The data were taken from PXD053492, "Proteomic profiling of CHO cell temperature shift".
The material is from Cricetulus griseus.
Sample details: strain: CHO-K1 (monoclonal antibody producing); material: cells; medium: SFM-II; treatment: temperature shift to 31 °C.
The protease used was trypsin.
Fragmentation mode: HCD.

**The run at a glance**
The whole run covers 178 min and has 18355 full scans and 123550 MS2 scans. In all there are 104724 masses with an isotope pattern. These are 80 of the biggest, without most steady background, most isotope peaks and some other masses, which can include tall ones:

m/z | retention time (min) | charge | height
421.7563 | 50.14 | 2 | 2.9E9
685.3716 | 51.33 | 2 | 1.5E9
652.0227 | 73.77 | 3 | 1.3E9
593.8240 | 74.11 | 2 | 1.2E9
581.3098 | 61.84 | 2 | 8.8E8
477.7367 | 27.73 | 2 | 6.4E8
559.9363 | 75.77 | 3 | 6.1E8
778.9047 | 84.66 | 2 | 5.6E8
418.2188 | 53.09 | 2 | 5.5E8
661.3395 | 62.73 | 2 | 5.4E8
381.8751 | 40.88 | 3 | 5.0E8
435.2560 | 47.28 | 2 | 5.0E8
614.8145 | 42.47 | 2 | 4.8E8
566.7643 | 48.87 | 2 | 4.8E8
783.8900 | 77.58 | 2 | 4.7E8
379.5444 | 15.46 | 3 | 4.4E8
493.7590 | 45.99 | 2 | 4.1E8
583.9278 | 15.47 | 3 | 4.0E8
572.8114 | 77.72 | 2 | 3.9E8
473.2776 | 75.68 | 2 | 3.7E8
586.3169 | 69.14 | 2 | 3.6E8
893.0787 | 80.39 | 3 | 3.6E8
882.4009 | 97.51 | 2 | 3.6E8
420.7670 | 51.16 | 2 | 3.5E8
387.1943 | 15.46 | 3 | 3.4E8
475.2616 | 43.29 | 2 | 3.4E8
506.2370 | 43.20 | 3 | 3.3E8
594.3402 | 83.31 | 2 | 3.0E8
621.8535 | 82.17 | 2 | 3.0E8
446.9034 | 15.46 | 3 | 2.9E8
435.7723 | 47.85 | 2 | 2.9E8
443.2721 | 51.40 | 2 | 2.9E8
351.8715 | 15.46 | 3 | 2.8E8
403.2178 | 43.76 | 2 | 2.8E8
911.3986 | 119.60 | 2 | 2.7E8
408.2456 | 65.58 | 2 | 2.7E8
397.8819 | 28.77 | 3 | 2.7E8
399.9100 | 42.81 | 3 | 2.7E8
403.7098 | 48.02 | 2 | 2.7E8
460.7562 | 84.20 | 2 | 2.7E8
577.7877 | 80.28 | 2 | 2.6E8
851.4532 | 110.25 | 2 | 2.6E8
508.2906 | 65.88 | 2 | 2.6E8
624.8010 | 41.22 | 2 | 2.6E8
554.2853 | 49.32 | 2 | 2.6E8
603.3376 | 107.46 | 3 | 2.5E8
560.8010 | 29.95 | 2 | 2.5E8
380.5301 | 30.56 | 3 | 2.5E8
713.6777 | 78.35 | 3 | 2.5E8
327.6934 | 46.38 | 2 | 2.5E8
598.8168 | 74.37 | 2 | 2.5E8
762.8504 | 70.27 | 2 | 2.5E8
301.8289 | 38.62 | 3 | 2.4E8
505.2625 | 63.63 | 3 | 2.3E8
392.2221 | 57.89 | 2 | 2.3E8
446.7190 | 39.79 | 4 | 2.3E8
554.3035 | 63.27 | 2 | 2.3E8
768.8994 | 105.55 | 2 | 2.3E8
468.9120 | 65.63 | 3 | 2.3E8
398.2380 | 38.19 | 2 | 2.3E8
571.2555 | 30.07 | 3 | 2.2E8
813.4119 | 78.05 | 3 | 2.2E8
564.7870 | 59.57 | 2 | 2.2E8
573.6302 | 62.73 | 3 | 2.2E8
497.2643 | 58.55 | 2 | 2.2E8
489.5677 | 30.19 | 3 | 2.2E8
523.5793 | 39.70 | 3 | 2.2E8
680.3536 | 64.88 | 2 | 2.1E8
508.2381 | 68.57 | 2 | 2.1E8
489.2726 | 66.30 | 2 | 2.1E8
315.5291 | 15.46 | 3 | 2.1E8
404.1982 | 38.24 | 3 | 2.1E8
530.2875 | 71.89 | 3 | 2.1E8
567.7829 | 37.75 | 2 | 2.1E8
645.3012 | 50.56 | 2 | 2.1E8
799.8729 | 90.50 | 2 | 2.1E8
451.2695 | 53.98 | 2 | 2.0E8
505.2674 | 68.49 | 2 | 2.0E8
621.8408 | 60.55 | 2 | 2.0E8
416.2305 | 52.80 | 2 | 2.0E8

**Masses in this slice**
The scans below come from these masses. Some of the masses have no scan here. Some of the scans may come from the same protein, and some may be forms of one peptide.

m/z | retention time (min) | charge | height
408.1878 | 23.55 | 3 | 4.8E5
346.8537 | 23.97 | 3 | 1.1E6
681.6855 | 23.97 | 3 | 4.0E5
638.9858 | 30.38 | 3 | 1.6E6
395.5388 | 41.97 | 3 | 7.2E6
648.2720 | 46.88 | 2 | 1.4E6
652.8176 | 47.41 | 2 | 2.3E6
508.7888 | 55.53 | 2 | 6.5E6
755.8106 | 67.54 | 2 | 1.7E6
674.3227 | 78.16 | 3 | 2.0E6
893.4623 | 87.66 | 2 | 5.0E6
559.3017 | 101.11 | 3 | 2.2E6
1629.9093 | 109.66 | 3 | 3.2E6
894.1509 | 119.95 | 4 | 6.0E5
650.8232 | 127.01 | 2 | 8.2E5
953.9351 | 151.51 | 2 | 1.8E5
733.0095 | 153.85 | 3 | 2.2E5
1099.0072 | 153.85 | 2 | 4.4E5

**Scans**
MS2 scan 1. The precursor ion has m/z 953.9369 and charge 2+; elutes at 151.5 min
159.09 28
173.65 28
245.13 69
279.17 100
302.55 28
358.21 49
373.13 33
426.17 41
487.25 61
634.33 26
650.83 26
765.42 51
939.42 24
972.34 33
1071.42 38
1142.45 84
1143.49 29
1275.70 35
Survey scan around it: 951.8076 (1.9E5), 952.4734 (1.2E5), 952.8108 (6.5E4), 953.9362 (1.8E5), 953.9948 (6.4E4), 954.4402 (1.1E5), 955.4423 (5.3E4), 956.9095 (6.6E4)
Proposed sequence: YFDMWGGDVAPFIEFL, good
Fragment annotation:
- 279.17: y2
- 765.42: y6
- 426.17: b3
- 972.34: b8
- 1071.42: b9
- 1142.45: b10
- 245.13: PF internal
- 487.25: PFIE internal
- 159.09: immonium W

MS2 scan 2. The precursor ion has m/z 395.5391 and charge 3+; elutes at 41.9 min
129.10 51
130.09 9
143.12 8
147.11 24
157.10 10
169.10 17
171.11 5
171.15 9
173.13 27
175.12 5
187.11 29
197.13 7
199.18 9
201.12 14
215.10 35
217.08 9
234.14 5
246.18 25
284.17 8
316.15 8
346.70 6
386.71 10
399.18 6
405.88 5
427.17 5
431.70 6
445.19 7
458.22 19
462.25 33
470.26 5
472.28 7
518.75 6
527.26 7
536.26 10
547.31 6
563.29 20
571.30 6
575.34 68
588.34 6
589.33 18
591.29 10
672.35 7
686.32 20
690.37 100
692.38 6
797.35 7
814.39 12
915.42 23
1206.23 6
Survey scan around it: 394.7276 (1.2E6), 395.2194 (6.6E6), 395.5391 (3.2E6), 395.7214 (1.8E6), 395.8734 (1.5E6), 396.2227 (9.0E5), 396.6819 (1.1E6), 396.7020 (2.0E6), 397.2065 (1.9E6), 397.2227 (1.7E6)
Proposed sequence: IGVTQDTWHK, firm
Fragment annotation:
- 147.11: y1
- 284.17: y2
- 470.26: y3
- 571.30: y4
- 686.32: y5
- 814.39: y6
- 915.42: y7
- 458.22: y7++
- 536.26: y9++
- 171.11: b2
- 129.10: y1-H2O
- 130.09: y1-NH3
- 797.35: y6-NH3
- 399.18: y6-NH3++
- 527.26: y9-H2O++
- 143.12: a2

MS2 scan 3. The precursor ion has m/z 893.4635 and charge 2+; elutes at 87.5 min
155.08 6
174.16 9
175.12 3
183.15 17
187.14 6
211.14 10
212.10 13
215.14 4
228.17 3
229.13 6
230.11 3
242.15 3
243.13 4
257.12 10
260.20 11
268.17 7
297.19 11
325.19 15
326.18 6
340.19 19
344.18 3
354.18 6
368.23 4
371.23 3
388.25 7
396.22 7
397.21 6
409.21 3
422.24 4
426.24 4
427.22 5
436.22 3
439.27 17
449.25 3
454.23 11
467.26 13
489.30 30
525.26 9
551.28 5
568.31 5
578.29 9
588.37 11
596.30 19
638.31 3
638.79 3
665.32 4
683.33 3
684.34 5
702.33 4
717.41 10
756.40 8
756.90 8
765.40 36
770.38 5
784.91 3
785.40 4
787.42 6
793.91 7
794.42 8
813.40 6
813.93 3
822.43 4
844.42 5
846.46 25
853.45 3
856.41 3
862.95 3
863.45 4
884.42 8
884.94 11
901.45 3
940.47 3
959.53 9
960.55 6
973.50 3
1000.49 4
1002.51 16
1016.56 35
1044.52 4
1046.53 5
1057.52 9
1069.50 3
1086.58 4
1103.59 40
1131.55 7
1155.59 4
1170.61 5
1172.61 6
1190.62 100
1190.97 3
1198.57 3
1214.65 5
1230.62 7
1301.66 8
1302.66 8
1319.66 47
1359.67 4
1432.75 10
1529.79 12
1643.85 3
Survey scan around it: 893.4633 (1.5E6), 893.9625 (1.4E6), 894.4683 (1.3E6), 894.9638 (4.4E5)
Proposed sequence: AAGGPLESSGIEEVTQLK, firm
Fragment annotation:
- 260.20: y2
- 388.25: y3
- 489.30: y4
- 588.37: y5
- 717.41: y6
- 846.46: y7
- 959.53: y8
- 1016.56: y9
- 1103.59: y10
- 1190.62: y11
- 1319.66: y12
- 1432.75: y13
- 1529.79: y14
- 765.40: y14++
- 793.91: y15++
- 1643.85: y16
- 822.43: y16++
- 257.12: b4
- 354.18: b5
- 467.26: b6
- 596.30: b7
- 683.33: b8
- 940.47: b11
- 1069.50: b12
- 371.23: y3-NH3
- 1172.61: y11-H2O
- 1301.66: y12-H2O
- 756.40: y14-H2O++
- 756.90: y14-NH3++
- 784.91: y15-H2O++
- 785.40: y15-NH3++
- 449.25: b6-H2O
- 578.29: b7-H2O
- 665.32: b8-H2O
- 229.13: a4
- 326.18: a5
- 439.27: a6
- 568.31: a7
- 155.08: GP internal
- 183.15: PL-CO internal
- 211.14: PL internal
- 212.10: GGP internal
- 230.11: TQ internal
- 242.15: QL internal
- 243.13: LE internal
- 268.17: GPL internal
- 325.19: GGPL internal
- 340.19: PLE internal
- 397.21: GPLE internal
- 794.42: y15++ 13C
- 1302.66: y12-H2O 13C
Likely also present: TITLEVEPSDTIENVK [z=2] - b2 215.14, y9 1002.51, y10 1131.55, y11 1230.62, y12 1359.67

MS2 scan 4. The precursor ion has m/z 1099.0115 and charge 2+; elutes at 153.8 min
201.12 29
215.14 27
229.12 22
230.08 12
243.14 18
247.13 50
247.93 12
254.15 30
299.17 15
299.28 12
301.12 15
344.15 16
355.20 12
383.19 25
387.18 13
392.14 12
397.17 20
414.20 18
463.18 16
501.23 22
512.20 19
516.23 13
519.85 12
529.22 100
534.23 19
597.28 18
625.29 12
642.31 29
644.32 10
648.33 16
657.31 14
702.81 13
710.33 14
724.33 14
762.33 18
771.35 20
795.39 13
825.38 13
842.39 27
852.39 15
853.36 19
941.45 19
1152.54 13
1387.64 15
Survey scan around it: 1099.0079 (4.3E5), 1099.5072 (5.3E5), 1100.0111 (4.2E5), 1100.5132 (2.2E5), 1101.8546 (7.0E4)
Proposed sequence: DLDNAIEAVDEFAFLEGTLD, good
Fragment annotation:
- 247.13: y2
- 534.23: y5
- 229.12: b2
- 344.15: b3
- 529.22: b5
- 642.31: b6
- 771.35: b7
- 842.39: b8
- 941.45: b9
- 387.18: y4-H2O
- 516.23: y5-H2O
- 512.20: b5-NH3
- 625.29: b6-NH3
- 825.38: b8-NH3
- 201.12: a2
- 501.23: a5
- 215.14: TL internal
- 230.08: DN internal
- 243.14: IE internal
- 299.17: NAI internal
- 301.12: DNA internal
- 392.14: DEF internal
- 414.20: LDNA internal
- 463.18: DEFA internal

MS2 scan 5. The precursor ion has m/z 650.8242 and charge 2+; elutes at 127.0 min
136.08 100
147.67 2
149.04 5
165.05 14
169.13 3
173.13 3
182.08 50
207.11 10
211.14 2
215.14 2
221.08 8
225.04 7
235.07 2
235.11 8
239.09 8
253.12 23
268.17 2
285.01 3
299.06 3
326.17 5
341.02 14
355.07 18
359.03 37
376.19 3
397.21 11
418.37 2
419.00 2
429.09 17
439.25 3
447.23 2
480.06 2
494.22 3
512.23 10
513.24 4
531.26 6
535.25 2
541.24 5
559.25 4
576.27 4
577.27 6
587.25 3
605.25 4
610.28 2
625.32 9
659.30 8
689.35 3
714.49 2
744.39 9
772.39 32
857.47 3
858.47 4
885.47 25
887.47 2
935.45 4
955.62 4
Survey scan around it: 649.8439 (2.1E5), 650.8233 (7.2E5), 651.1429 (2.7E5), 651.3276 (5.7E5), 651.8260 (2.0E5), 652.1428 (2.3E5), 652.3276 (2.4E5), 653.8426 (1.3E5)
Proposed sequence: IPVEADFLYAY, firm
Fragment annotation:
- 182.08: y1
- 253.12: y2
- 211.14: b2
- 439.25: b4
- 625.32: b6
- 772.39: b7
- 885.47: b8
- 235.11: y2-H2O
- 744.39: a7
- 857.47: a8
- 326.17: PVE internal
- 376.19: DFL internal
- 512.23: PVEAD internal
- 659.30: PVEADF internal
- 136.08: immonium Y

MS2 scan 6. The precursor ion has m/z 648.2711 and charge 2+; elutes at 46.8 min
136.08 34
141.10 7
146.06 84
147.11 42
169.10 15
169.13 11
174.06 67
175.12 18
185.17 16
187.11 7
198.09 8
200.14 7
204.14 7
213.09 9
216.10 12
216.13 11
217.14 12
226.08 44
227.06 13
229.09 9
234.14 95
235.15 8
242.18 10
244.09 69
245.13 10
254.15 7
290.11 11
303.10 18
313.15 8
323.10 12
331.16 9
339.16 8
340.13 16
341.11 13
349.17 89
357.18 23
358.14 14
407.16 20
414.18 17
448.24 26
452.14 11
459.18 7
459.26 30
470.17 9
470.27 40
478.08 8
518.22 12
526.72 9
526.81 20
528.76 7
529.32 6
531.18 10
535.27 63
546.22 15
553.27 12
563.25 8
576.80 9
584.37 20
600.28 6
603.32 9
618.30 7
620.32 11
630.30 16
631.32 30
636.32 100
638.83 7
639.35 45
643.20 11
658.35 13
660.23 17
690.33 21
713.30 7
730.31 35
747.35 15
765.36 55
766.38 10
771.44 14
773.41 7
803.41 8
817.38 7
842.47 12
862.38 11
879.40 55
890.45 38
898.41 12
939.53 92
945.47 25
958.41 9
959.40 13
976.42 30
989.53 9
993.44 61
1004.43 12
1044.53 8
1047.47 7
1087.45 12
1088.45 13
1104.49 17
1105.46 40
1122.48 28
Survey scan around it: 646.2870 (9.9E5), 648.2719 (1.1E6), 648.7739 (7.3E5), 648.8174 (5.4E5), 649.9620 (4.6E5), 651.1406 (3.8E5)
Proposed sequence: [Acetyl]-MENNETSVDSK, firm
Fragment annotation:
- 147.11: y1
- 234.14: y2
- 349.17: y3
- 448.24: y4
- 535.27: y5
- 636.32: y6
- 765.36: y7
- 879.40: y8
- 993.44: y9
- 1122.48: y10
- 174.06: b1
- 303.10: b2
- 531.18: b4
- 660.23: b5
- 216.13: y2-H2O
- 331.16: y3-H2O
- 618.30: y6-H2O
- 747.35: y7-H2O
- 862.38: y8-NH3
- 976.42: y9-NH3
- 1104.49: y10-H2O
- 1105.46: y10-NH3
- 643.20: b5-NH3
- 146.06: a1
- 169.10: SV-H2O internal
- 187.11: SV internal
- 216.10: EN-CO internal
- 226.08: EN-H2O internal
- 229.09: NN internal
- 244.09: EN internal
- 340.13: ENN-H2O internal
- 358.14: ENN internal
- 459.18: NNET internal
Likely also present: GSYVSIHSSGFR [z=2] - y1 175.12, y5 553.27, y6 690.33, y7 803.41, y8 890.45

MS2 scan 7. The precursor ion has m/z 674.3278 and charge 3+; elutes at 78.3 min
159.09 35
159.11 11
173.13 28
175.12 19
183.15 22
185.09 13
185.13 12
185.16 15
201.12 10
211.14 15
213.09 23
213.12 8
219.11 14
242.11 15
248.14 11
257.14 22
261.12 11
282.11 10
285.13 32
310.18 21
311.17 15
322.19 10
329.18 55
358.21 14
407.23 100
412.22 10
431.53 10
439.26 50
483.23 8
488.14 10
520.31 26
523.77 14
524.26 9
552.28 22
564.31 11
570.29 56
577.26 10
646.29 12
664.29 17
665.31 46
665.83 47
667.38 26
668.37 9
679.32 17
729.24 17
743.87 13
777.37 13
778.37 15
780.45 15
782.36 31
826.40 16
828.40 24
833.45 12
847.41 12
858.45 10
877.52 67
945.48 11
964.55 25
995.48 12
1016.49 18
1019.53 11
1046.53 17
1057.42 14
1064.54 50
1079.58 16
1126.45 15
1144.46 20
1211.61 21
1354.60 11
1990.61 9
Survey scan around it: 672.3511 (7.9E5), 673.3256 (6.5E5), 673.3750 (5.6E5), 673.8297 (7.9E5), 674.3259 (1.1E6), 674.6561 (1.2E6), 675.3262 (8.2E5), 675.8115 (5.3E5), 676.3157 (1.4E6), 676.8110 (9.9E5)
Proposed sequence: KAEPGSPDC[Carbamidomethyl]DSPLFLPYK, firm
Fragment annotation:
- 310.18: y2
- 407.23: y3
- 520.31: y4
- 667.38: y5
- 780.45: y6
- 877.52: y7
- 439.26: y7++
- 964.55: y8
- 1079.58: y9
- 329.18: b3
- 570.29: b6
- 782.36: b8
- 1057.42: b10
- 1144.46: b11
- 1354.60: b13
- 311.17: b3-H2O
- 552.28: b6-H2O
- 1126.45: b11-H2O
- 847.41: b16-H2O++
- 183.15: PL-CO internal
- 185.09: SP internal
- 211.14: PL internal
- 213.09: PD internal
- 242.11: PGS internal
- 261.12: PY internal
- 358.21: PLF internal
- 488.14: PDC[Carbamidomethyl]D internal

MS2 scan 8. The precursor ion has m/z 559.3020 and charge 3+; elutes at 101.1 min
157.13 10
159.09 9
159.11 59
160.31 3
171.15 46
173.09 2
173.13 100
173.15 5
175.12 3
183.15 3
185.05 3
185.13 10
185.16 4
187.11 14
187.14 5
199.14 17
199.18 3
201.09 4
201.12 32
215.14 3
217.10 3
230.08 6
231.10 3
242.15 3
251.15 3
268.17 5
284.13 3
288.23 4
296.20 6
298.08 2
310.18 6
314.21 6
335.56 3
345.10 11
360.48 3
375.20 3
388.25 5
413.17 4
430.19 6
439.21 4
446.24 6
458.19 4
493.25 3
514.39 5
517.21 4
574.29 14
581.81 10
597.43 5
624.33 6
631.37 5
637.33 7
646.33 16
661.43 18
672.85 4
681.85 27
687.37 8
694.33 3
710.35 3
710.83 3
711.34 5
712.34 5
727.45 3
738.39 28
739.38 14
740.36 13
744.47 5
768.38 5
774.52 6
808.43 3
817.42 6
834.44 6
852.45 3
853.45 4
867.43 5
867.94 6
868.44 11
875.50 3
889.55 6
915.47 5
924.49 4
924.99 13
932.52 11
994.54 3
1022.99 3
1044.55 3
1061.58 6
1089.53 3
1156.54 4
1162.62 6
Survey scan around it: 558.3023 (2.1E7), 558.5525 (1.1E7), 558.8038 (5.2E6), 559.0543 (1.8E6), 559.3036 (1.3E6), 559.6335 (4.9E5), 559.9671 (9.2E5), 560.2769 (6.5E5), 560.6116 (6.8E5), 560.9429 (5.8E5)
Proposed sequence: SILAETEGMLKDLQK, firm
Fragment annotation:
- 388.25: y3
- 631.37: y5
- 744.47: y6
- 875.50: y7
- 932.52: y8
- 1061.58: y9
- 1162.62: y10
- 581.81: y10++
- 646.33: y11++
- 681.85: y12++
- 738.39: y13++
- 201.12: b2
- 314.21: b3
- 1044.55: y9-NH3
- 637.33: y11-H2O++
- 672.85: y12-H2O++
- 296.20: b3-H2O
- 173.13: a2
Likely also present: QMEQISQFLQAAER [z=3] - y1 175.12, y3 375.20, y4 446.24, b4 517.21, y5 574.29, y7 834.44

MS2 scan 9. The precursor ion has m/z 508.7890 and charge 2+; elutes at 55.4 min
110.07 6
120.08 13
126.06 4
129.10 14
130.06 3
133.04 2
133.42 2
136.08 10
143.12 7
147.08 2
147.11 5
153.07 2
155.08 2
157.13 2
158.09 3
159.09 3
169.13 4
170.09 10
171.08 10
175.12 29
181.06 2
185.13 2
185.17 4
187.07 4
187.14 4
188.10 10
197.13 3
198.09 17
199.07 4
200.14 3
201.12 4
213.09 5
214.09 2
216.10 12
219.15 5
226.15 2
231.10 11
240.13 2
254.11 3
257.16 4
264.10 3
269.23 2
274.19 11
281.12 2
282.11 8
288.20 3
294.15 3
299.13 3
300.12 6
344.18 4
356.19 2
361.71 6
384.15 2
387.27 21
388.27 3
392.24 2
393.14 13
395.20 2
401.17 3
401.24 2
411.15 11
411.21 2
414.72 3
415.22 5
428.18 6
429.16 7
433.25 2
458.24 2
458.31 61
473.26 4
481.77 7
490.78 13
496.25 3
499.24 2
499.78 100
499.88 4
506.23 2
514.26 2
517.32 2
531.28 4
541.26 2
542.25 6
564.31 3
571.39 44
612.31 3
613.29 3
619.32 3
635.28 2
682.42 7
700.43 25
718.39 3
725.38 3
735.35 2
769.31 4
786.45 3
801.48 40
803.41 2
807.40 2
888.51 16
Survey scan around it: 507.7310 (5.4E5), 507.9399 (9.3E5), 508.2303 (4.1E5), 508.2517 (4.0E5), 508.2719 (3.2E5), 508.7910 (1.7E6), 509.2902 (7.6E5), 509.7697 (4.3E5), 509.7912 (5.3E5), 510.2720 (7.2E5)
Proposed sequence: QSTELALVR, firm
Fragment annotation:
- 175.12: y1
- 274.19: y2
- 387.27: y3
- 458.31: y4
- 571.39: y5
- 700.43: y6
- 801.48: y7
- 888.51: y8
- 216.10: b2
- 158.09: y1-NH3
- 257.16: y2-NH3
- 682.42: y6-H2O
- 392.24: y7-H2O++
- 198.09: b2-H2O
- 199.07: b2-NH3
- 299.13: b3-H2O
- 300.12: b3-NH3
- 428.18: b4-H2O
- 429.16: b4-NH3
- 541.26: b5-H2O
- 542.25: b5-NH3
- 725.38: b7-H2O
- 188.10: a2
- 499.78: parent-H2O++
- 157.13: LA-CO internal
- 185.13: LA internal
- 213.09: TE-H2O internal
- 231.10: TE internal
- 344.18: TEL internal
- 415.22: TELA internal

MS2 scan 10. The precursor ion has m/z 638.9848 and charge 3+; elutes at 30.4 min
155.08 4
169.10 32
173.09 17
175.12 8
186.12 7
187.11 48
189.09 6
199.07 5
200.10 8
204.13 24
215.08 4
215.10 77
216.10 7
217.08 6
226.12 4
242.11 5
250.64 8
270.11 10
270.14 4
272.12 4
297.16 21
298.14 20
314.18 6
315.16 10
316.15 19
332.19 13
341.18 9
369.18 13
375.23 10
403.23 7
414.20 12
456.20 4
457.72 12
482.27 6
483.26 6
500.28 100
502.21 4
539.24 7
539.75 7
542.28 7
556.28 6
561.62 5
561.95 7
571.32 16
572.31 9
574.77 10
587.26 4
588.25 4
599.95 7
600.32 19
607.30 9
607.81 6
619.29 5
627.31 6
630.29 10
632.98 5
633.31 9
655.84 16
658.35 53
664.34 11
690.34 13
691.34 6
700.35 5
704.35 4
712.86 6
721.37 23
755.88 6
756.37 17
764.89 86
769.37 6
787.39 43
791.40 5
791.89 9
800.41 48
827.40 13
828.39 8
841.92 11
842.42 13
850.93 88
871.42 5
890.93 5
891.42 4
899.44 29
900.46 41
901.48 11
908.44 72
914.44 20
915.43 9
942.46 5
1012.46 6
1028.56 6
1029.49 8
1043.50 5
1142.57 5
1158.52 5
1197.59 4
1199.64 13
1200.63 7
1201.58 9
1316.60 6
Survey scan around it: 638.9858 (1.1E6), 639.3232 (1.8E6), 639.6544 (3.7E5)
Proposed sequence: VDTASNQGNKLESAPAQGK, firm
Fragment annotation:
- 204.13: y2
- 332.19: y3
- 403.23: y4
- 500.28: y5
- 250.64: y5++
- 571.32: y6
- 658.35: y7
- 787.39: y8
- 1199.64: y12
- 600.32: y12++
- 664.34: y13++
- 721.37: y14++
- 764.89: y15++
- 800.41: y16++
- 850.93: y17++
- 908.44: y18++
- 215.10: b2
- 316.15: b3
- 186.12: y2-H2O
- 314.18: y3-H2O
- 315.16: y3-NH3
- 483.26: y5-NH3
- 655.84: y13-NH3++
- 712.86: y14-NH3++
- 755.88: y15-H2O++
- 756.37: y15-NH3++
- 791.40: y16-H2O++
- 791.89: y16-NH3++
- 841.92: y17-H2O++
- 842.42: y17-NH3++
- 899.44: y18-H2O++
- 298.14: b3-H2O
- 369.18: b4-H2O
- 456.20: b5-H2O
- 556.28: b11-NH3++
- 187.11: a2
- 632.98: parent-H2O+++
- 633.31: parent-NH3+++
- 155.08: TA-H2O internal
- 169.10: AP internal
- 173.09: TA internal
- 189.09: DT-CO internal
- 199.07: DT-H2O internal
- 217.08: DT internal
- 297.16: PAQ internal
- 216.10: b2 13C
Likely also present: GAAYSHAEDSIR [z=2] - y1 175.12, b3 200.10, y3 375.23, b6 587.26, y6 690.34, y7 827.40

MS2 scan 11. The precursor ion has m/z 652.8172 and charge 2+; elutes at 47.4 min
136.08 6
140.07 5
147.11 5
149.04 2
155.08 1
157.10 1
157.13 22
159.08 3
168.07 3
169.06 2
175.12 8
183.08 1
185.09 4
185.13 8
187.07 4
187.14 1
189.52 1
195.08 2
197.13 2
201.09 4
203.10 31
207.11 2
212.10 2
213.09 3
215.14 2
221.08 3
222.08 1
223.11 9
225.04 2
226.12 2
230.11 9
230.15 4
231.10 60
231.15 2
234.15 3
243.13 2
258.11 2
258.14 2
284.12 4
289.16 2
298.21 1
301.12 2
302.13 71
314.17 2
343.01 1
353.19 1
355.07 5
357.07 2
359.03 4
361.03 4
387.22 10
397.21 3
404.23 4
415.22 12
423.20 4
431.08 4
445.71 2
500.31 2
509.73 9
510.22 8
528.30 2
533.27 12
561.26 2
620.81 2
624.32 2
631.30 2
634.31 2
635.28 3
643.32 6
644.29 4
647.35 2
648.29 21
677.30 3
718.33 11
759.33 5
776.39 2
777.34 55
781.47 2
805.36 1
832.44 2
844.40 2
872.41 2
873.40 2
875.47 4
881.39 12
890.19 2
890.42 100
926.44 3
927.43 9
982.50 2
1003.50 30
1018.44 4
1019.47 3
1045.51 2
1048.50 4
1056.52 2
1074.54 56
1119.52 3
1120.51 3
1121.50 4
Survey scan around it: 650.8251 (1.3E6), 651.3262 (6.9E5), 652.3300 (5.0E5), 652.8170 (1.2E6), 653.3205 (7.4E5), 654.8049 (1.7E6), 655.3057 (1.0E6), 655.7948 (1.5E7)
Proposed sequence: TEAILEDEQTR, firm
Fragment annotation:
- 175.12: y1
- 404.23: y3
- 533.27: y4
- 648.29: y5
- 777.34: y6
- 890.42: y7
- 445.71: y7++
- 1003.50: y8
- 1074.54: y9
- 231.10: b2
- 302.13: b3
- 415.22: b4
- 528.30: b5
- 759.33: y6-H2O
- 872.41: y7-H2O
- 873.40: y7-NH3
- 213.09: b2-H2O
- 284.12: b3-H2O
- 397.21: b4-H2O
- 203.10: a2
- 387.22: a4
- 157.13: AI-CO internal
- 183.08: EA-H2O internal
- 185.13: AI internal
- 201.09: EA internal
- 212.10: QT-H2O internal
- 215.14: LE-CO internal
- 230.11: QT internal
- 243.13: LE internal
- 258.11: EQ internal
- 298.21: AIL internal
- 314.17: EAI internal

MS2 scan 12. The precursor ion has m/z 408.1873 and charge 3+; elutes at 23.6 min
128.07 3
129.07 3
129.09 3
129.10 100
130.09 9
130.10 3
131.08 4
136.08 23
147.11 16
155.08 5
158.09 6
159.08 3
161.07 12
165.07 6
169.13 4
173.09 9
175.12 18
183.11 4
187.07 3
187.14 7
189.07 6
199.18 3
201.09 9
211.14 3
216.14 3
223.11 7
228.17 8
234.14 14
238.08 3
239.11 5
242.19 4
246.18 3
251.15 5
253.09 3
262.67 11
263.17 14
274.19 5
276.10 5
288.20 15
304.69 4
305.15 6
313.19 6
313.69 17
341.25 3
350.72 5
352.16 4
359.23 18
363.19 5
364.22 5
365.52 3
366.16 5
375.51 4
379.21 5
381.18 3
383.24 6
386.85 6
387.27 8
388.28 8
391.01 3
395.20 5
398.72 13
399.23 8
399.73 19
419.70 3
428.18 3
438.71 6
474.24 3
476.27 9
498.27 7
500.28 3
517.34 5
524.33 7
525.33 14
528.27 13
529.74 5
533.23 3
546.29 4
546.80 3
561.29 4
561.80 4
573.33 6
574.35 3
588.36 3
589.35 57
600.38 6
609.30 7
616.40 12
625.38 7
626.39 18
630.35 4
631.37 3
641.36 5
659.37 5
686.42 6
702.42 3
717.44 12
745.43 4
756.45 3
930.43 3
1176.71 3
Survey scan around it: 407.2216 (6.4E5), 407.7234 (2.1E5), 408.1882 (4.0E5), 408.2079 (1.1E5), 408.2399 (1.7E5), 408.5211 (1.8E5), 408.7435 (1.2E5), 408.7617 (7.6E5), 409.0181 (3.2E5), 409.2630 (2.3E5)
Proposed sequence: M[Oxidation]QASYQDHVK, good
Fragment annotation:
- 147.11: y1
- 246.18: y2
- 383.24: y3
- 498.27: y4
- 395.20: y6++
- 438.71: y7++
- 276.10: b2
- 129.10: y1-H2O
- 130.09: y1-NH3
- 609.30: y5-NH3
- 305.15: y5-NH3++
- 930.43: y8-NH3
- 529.74: y9-NH3++
- 533.23: b5-CH4SO
- 386.85: parent-CH4SO+++
- 136.08: immonium Y
Likely also present: VKLIESK [z=2] - b2 228.17, y2 234.14, b3 341.25, y3 363.19, y4 476.27, y5 589.35

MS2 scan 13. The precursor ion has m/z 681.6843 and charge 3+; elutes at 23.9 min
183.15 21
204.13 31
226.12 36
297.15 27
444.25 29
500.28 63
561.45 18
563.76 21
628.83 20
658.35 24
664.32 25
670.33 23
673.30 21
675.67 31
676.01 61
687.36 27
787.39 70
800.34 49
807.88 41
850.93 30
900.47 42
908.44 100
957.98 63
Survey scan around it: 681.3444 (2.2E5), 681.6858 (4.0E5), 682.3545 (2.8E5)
Relative to scan 10, this peptide measures about 128.10 Da heavier. Shared peaks include scan 10's y2, y5, y7, y8, y17++ and y18++. Moved by the same mass: that scan's b3 to 444.25 (b4 here).
Proposed sequence: KVDTASNQGNKLESAPAQGK, good
Fragment annotation:
- 204.13: y2
- 500.28: y5
- 658.35: y7
- 787.39: y8
- 900.47: y9
- 850.93: y17++
- 908.44: y18++
- 957.98: y19++
- 444.25: b4
- 628.83: b12++
- 675.67: parent-H2O+++
- 676.01: parent-NH3+++
- 297.15: PAQ internal

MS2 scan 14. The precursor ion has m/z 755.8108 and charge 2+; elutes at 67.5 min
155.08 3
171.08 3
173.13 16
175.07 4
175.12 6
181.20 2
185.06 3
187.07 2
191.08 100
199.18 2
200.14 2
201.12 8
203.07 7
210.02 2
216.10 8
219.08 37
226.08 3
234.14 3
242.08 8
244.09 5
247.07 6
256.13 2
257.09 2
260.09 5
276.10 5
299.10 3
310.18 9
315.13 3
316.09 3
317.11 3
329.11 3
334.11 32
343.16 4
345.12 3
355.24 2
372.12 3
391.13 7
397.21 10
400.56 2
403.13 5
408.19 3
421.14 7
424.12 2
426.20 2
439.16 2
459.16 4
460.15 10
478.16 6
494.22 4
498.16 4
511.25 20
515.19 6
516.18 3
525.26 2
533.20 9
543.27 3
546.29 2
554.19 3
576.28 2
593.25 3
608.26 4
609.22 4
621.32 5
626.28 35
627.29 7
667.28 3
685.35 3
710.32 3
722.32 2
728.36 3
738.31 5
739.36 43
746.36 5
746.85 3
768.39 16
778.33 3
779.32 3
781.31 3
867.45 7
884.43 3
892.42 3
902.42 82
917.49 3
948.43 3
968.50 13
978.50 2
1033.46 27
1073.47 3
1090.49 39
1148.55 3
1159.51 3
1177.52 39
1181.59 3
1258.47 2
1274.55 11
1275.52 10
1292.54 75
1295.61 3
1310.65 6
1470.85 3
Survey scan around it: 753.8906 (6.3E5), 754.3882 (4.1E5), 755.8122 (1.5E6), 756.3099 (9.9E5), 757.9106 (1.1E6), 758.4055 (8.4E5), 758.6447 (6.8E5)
Proposed sequence: SMDSGMYLDNSYK, firm
Fragment annotation:
- 310.18: y2
- 397.21: y3
- 511.25: y4
- 626.28: y5
- 739.36: y6
- 902.42: y7
- 1033.46: y8
- 1090.49: y9
- 1177.52: y10
- 1292.54: y11
- 219.08: b2
- 334.11: b3
- 421.14: b4
- 478.16: b5
- 494.22: y4-NH3
- 608.26: y5-H2O
- 1073.47: y9-NH3
- 1159.51: y10-H2O
- 1275.52: y11-NH3
- 316.09: b3-H2O
- 403.13: b4-H2O
- 460.15: b5-H2O
- 191.08: a2
- 175.07: DS-CO internal
- 185.06: DS-H2O internal
- 203.07: DS internal
- 242.08: DSG-H2O internal
- 247.07: MD internal
- 260.09: DSG internal
- 276.10: SGM internal
- 299.10: DNS-H2O internal
- 317.11: DNS internal
- 343.16: LDN internal
- 391.13: MDSG internal
- 439.16: SGMY internal

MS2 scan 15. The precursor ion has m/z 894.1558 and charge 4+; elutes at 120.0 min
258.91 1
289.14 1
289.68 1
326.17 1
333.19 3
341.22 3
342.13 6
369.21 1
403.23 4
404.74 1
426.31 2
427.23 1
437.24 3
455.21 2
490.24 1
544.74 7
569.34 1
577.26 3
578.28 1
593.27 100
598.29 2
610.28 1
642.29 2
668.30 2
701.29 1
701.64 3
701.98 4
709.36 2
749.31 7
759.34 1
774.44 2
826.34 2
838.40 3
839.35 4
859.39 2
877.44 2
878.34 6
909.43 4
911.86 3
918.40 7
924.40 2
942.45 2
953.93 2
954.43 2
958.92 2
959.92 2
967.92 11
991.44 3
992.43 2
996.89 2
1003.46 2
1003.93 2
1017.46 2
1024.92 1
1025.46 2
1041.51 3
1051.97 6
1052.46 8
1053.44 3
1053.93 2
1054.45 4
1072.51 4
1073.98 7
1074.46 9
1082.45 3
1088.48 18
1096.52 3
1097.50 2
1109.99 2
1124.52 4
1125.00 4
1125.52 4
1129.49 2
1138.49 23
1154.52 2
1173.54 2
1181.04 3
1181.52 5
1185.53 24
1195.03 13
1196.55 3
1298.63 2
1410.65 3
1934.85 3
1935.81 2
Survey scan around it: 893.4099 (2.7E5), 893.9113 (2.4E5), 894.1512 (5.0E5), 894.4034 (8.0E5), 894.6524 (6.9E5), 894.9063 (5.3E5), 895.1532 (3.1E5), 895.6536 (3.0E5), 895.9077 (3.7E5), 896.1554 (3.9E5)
Proposed sequence: unidentified

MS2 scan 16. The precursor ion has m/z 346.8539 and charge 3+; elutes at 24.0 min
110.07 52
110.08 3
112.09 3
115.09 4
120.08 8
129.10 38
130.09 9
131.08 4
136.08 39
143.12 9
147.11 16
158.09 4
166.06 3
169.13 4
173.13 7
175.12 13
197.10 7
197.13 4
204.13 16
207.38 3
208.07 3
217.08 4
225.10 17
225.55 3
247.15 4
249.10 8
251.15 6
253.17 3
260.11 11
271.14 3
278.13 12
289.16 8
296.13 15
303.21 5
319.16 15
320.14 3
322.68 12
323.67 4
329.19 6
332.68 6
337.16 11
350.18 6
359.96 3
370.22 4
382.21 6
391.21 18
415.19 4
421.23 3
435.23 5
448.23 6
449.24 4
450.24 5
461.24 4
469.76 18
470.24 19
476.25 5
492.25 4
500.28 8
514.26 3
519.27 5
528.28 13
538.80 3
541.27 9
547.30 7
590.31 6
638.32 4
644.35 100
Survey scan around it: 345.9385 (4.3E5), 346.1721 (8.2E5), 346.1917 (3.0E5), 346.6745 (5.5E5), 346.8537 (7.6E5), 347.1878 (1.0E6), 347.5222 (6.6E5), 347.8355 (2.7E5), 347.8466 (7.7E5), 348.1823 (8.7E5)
Proposed sequence: VASHPVLC[Carbamidomethyl]R, firm
Fragment annotation:
- 175.12: y1
- 448.23: y3
- 547.30: y4
- 644.35: y5
- 322.68: y5++
- 391.21: y6++
- 470.24: y8++
- 492.25: b5
- 158.09: y1-NH3
- 461.24: y8-H2O++
- 143.12: a2
- 278.13: ASH-H2O internal
- 296.13: ASH internal
- 110.07: immonium H
- 112.09: immonium R-NH3

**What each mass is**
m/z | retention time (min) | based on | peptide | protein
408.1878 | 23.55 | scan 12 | M[Oxidation]QASYQDHVK | Rrbp1
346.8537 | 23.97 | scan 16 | VASHPVLC[Carbamidomethyl]R | Oxysterol-binding protein (G3GSN1)
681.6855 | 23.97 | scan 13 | KVDTASNQGNKLESAPAQGK | Rrbp1
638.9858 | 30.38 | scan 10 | VDTASNQGNKLESAPAQGK | Rrbp1
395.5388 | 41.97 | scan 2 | IGVTQDTWHK | Rrbp1
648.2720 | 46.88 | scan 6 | [Acetyl]-MENNETSVDSK | CASP 3
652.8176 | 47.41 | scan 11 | TEAILEDEQTR | Rrbp1
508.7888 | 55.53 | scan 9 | QSTELALVR | Rrbp1
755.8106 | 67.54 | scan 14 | SMDSGMYLDNSYK | CASP 3
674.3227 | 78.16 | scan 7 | KAEPGSPDC[Carbamidomethyl]DSPLFLPYK | Rrbp1
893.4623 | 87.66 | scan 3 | AAGGPLESSGIEEVTQLK | Rrbp1
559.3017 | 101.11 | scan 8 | SILAETEGMLKDLQK | Rrbp1
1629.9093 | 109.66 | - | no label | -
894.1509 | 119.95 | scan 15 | no label | -
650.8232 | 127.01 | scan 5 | IPVEADFLYAY | CASP 3
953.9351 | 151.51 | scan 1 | YFDMWGGDVAPFIEFL | Fam3c
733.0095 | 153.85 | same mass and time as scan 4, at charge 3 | DLDNAIEAVDEFAFLEGTLD | Pole4
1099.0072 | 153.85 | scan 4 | DLDNAIEAVDEFAFLEGTLD | Pole4

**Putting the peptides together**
- Scans 2, 3, 7, 8, 9, 10, 11, 12 and 13: 9 peptides of Ribosome-binding protein 1 (Rrbp1, A0A9J7G634). These scans cover residues 711-730, 756-773, 800-809, 884-893, 1252-1266, 1366-1374, 1412-1422 and 1449-1466 of its 1526 residues.
- Scans 5, 6 and 14: 3 peptides of Caspase-3 (CASP 3, C4PFX6). These scans cover residues 1-11, 26-38 and 187-197 of its 277 residues.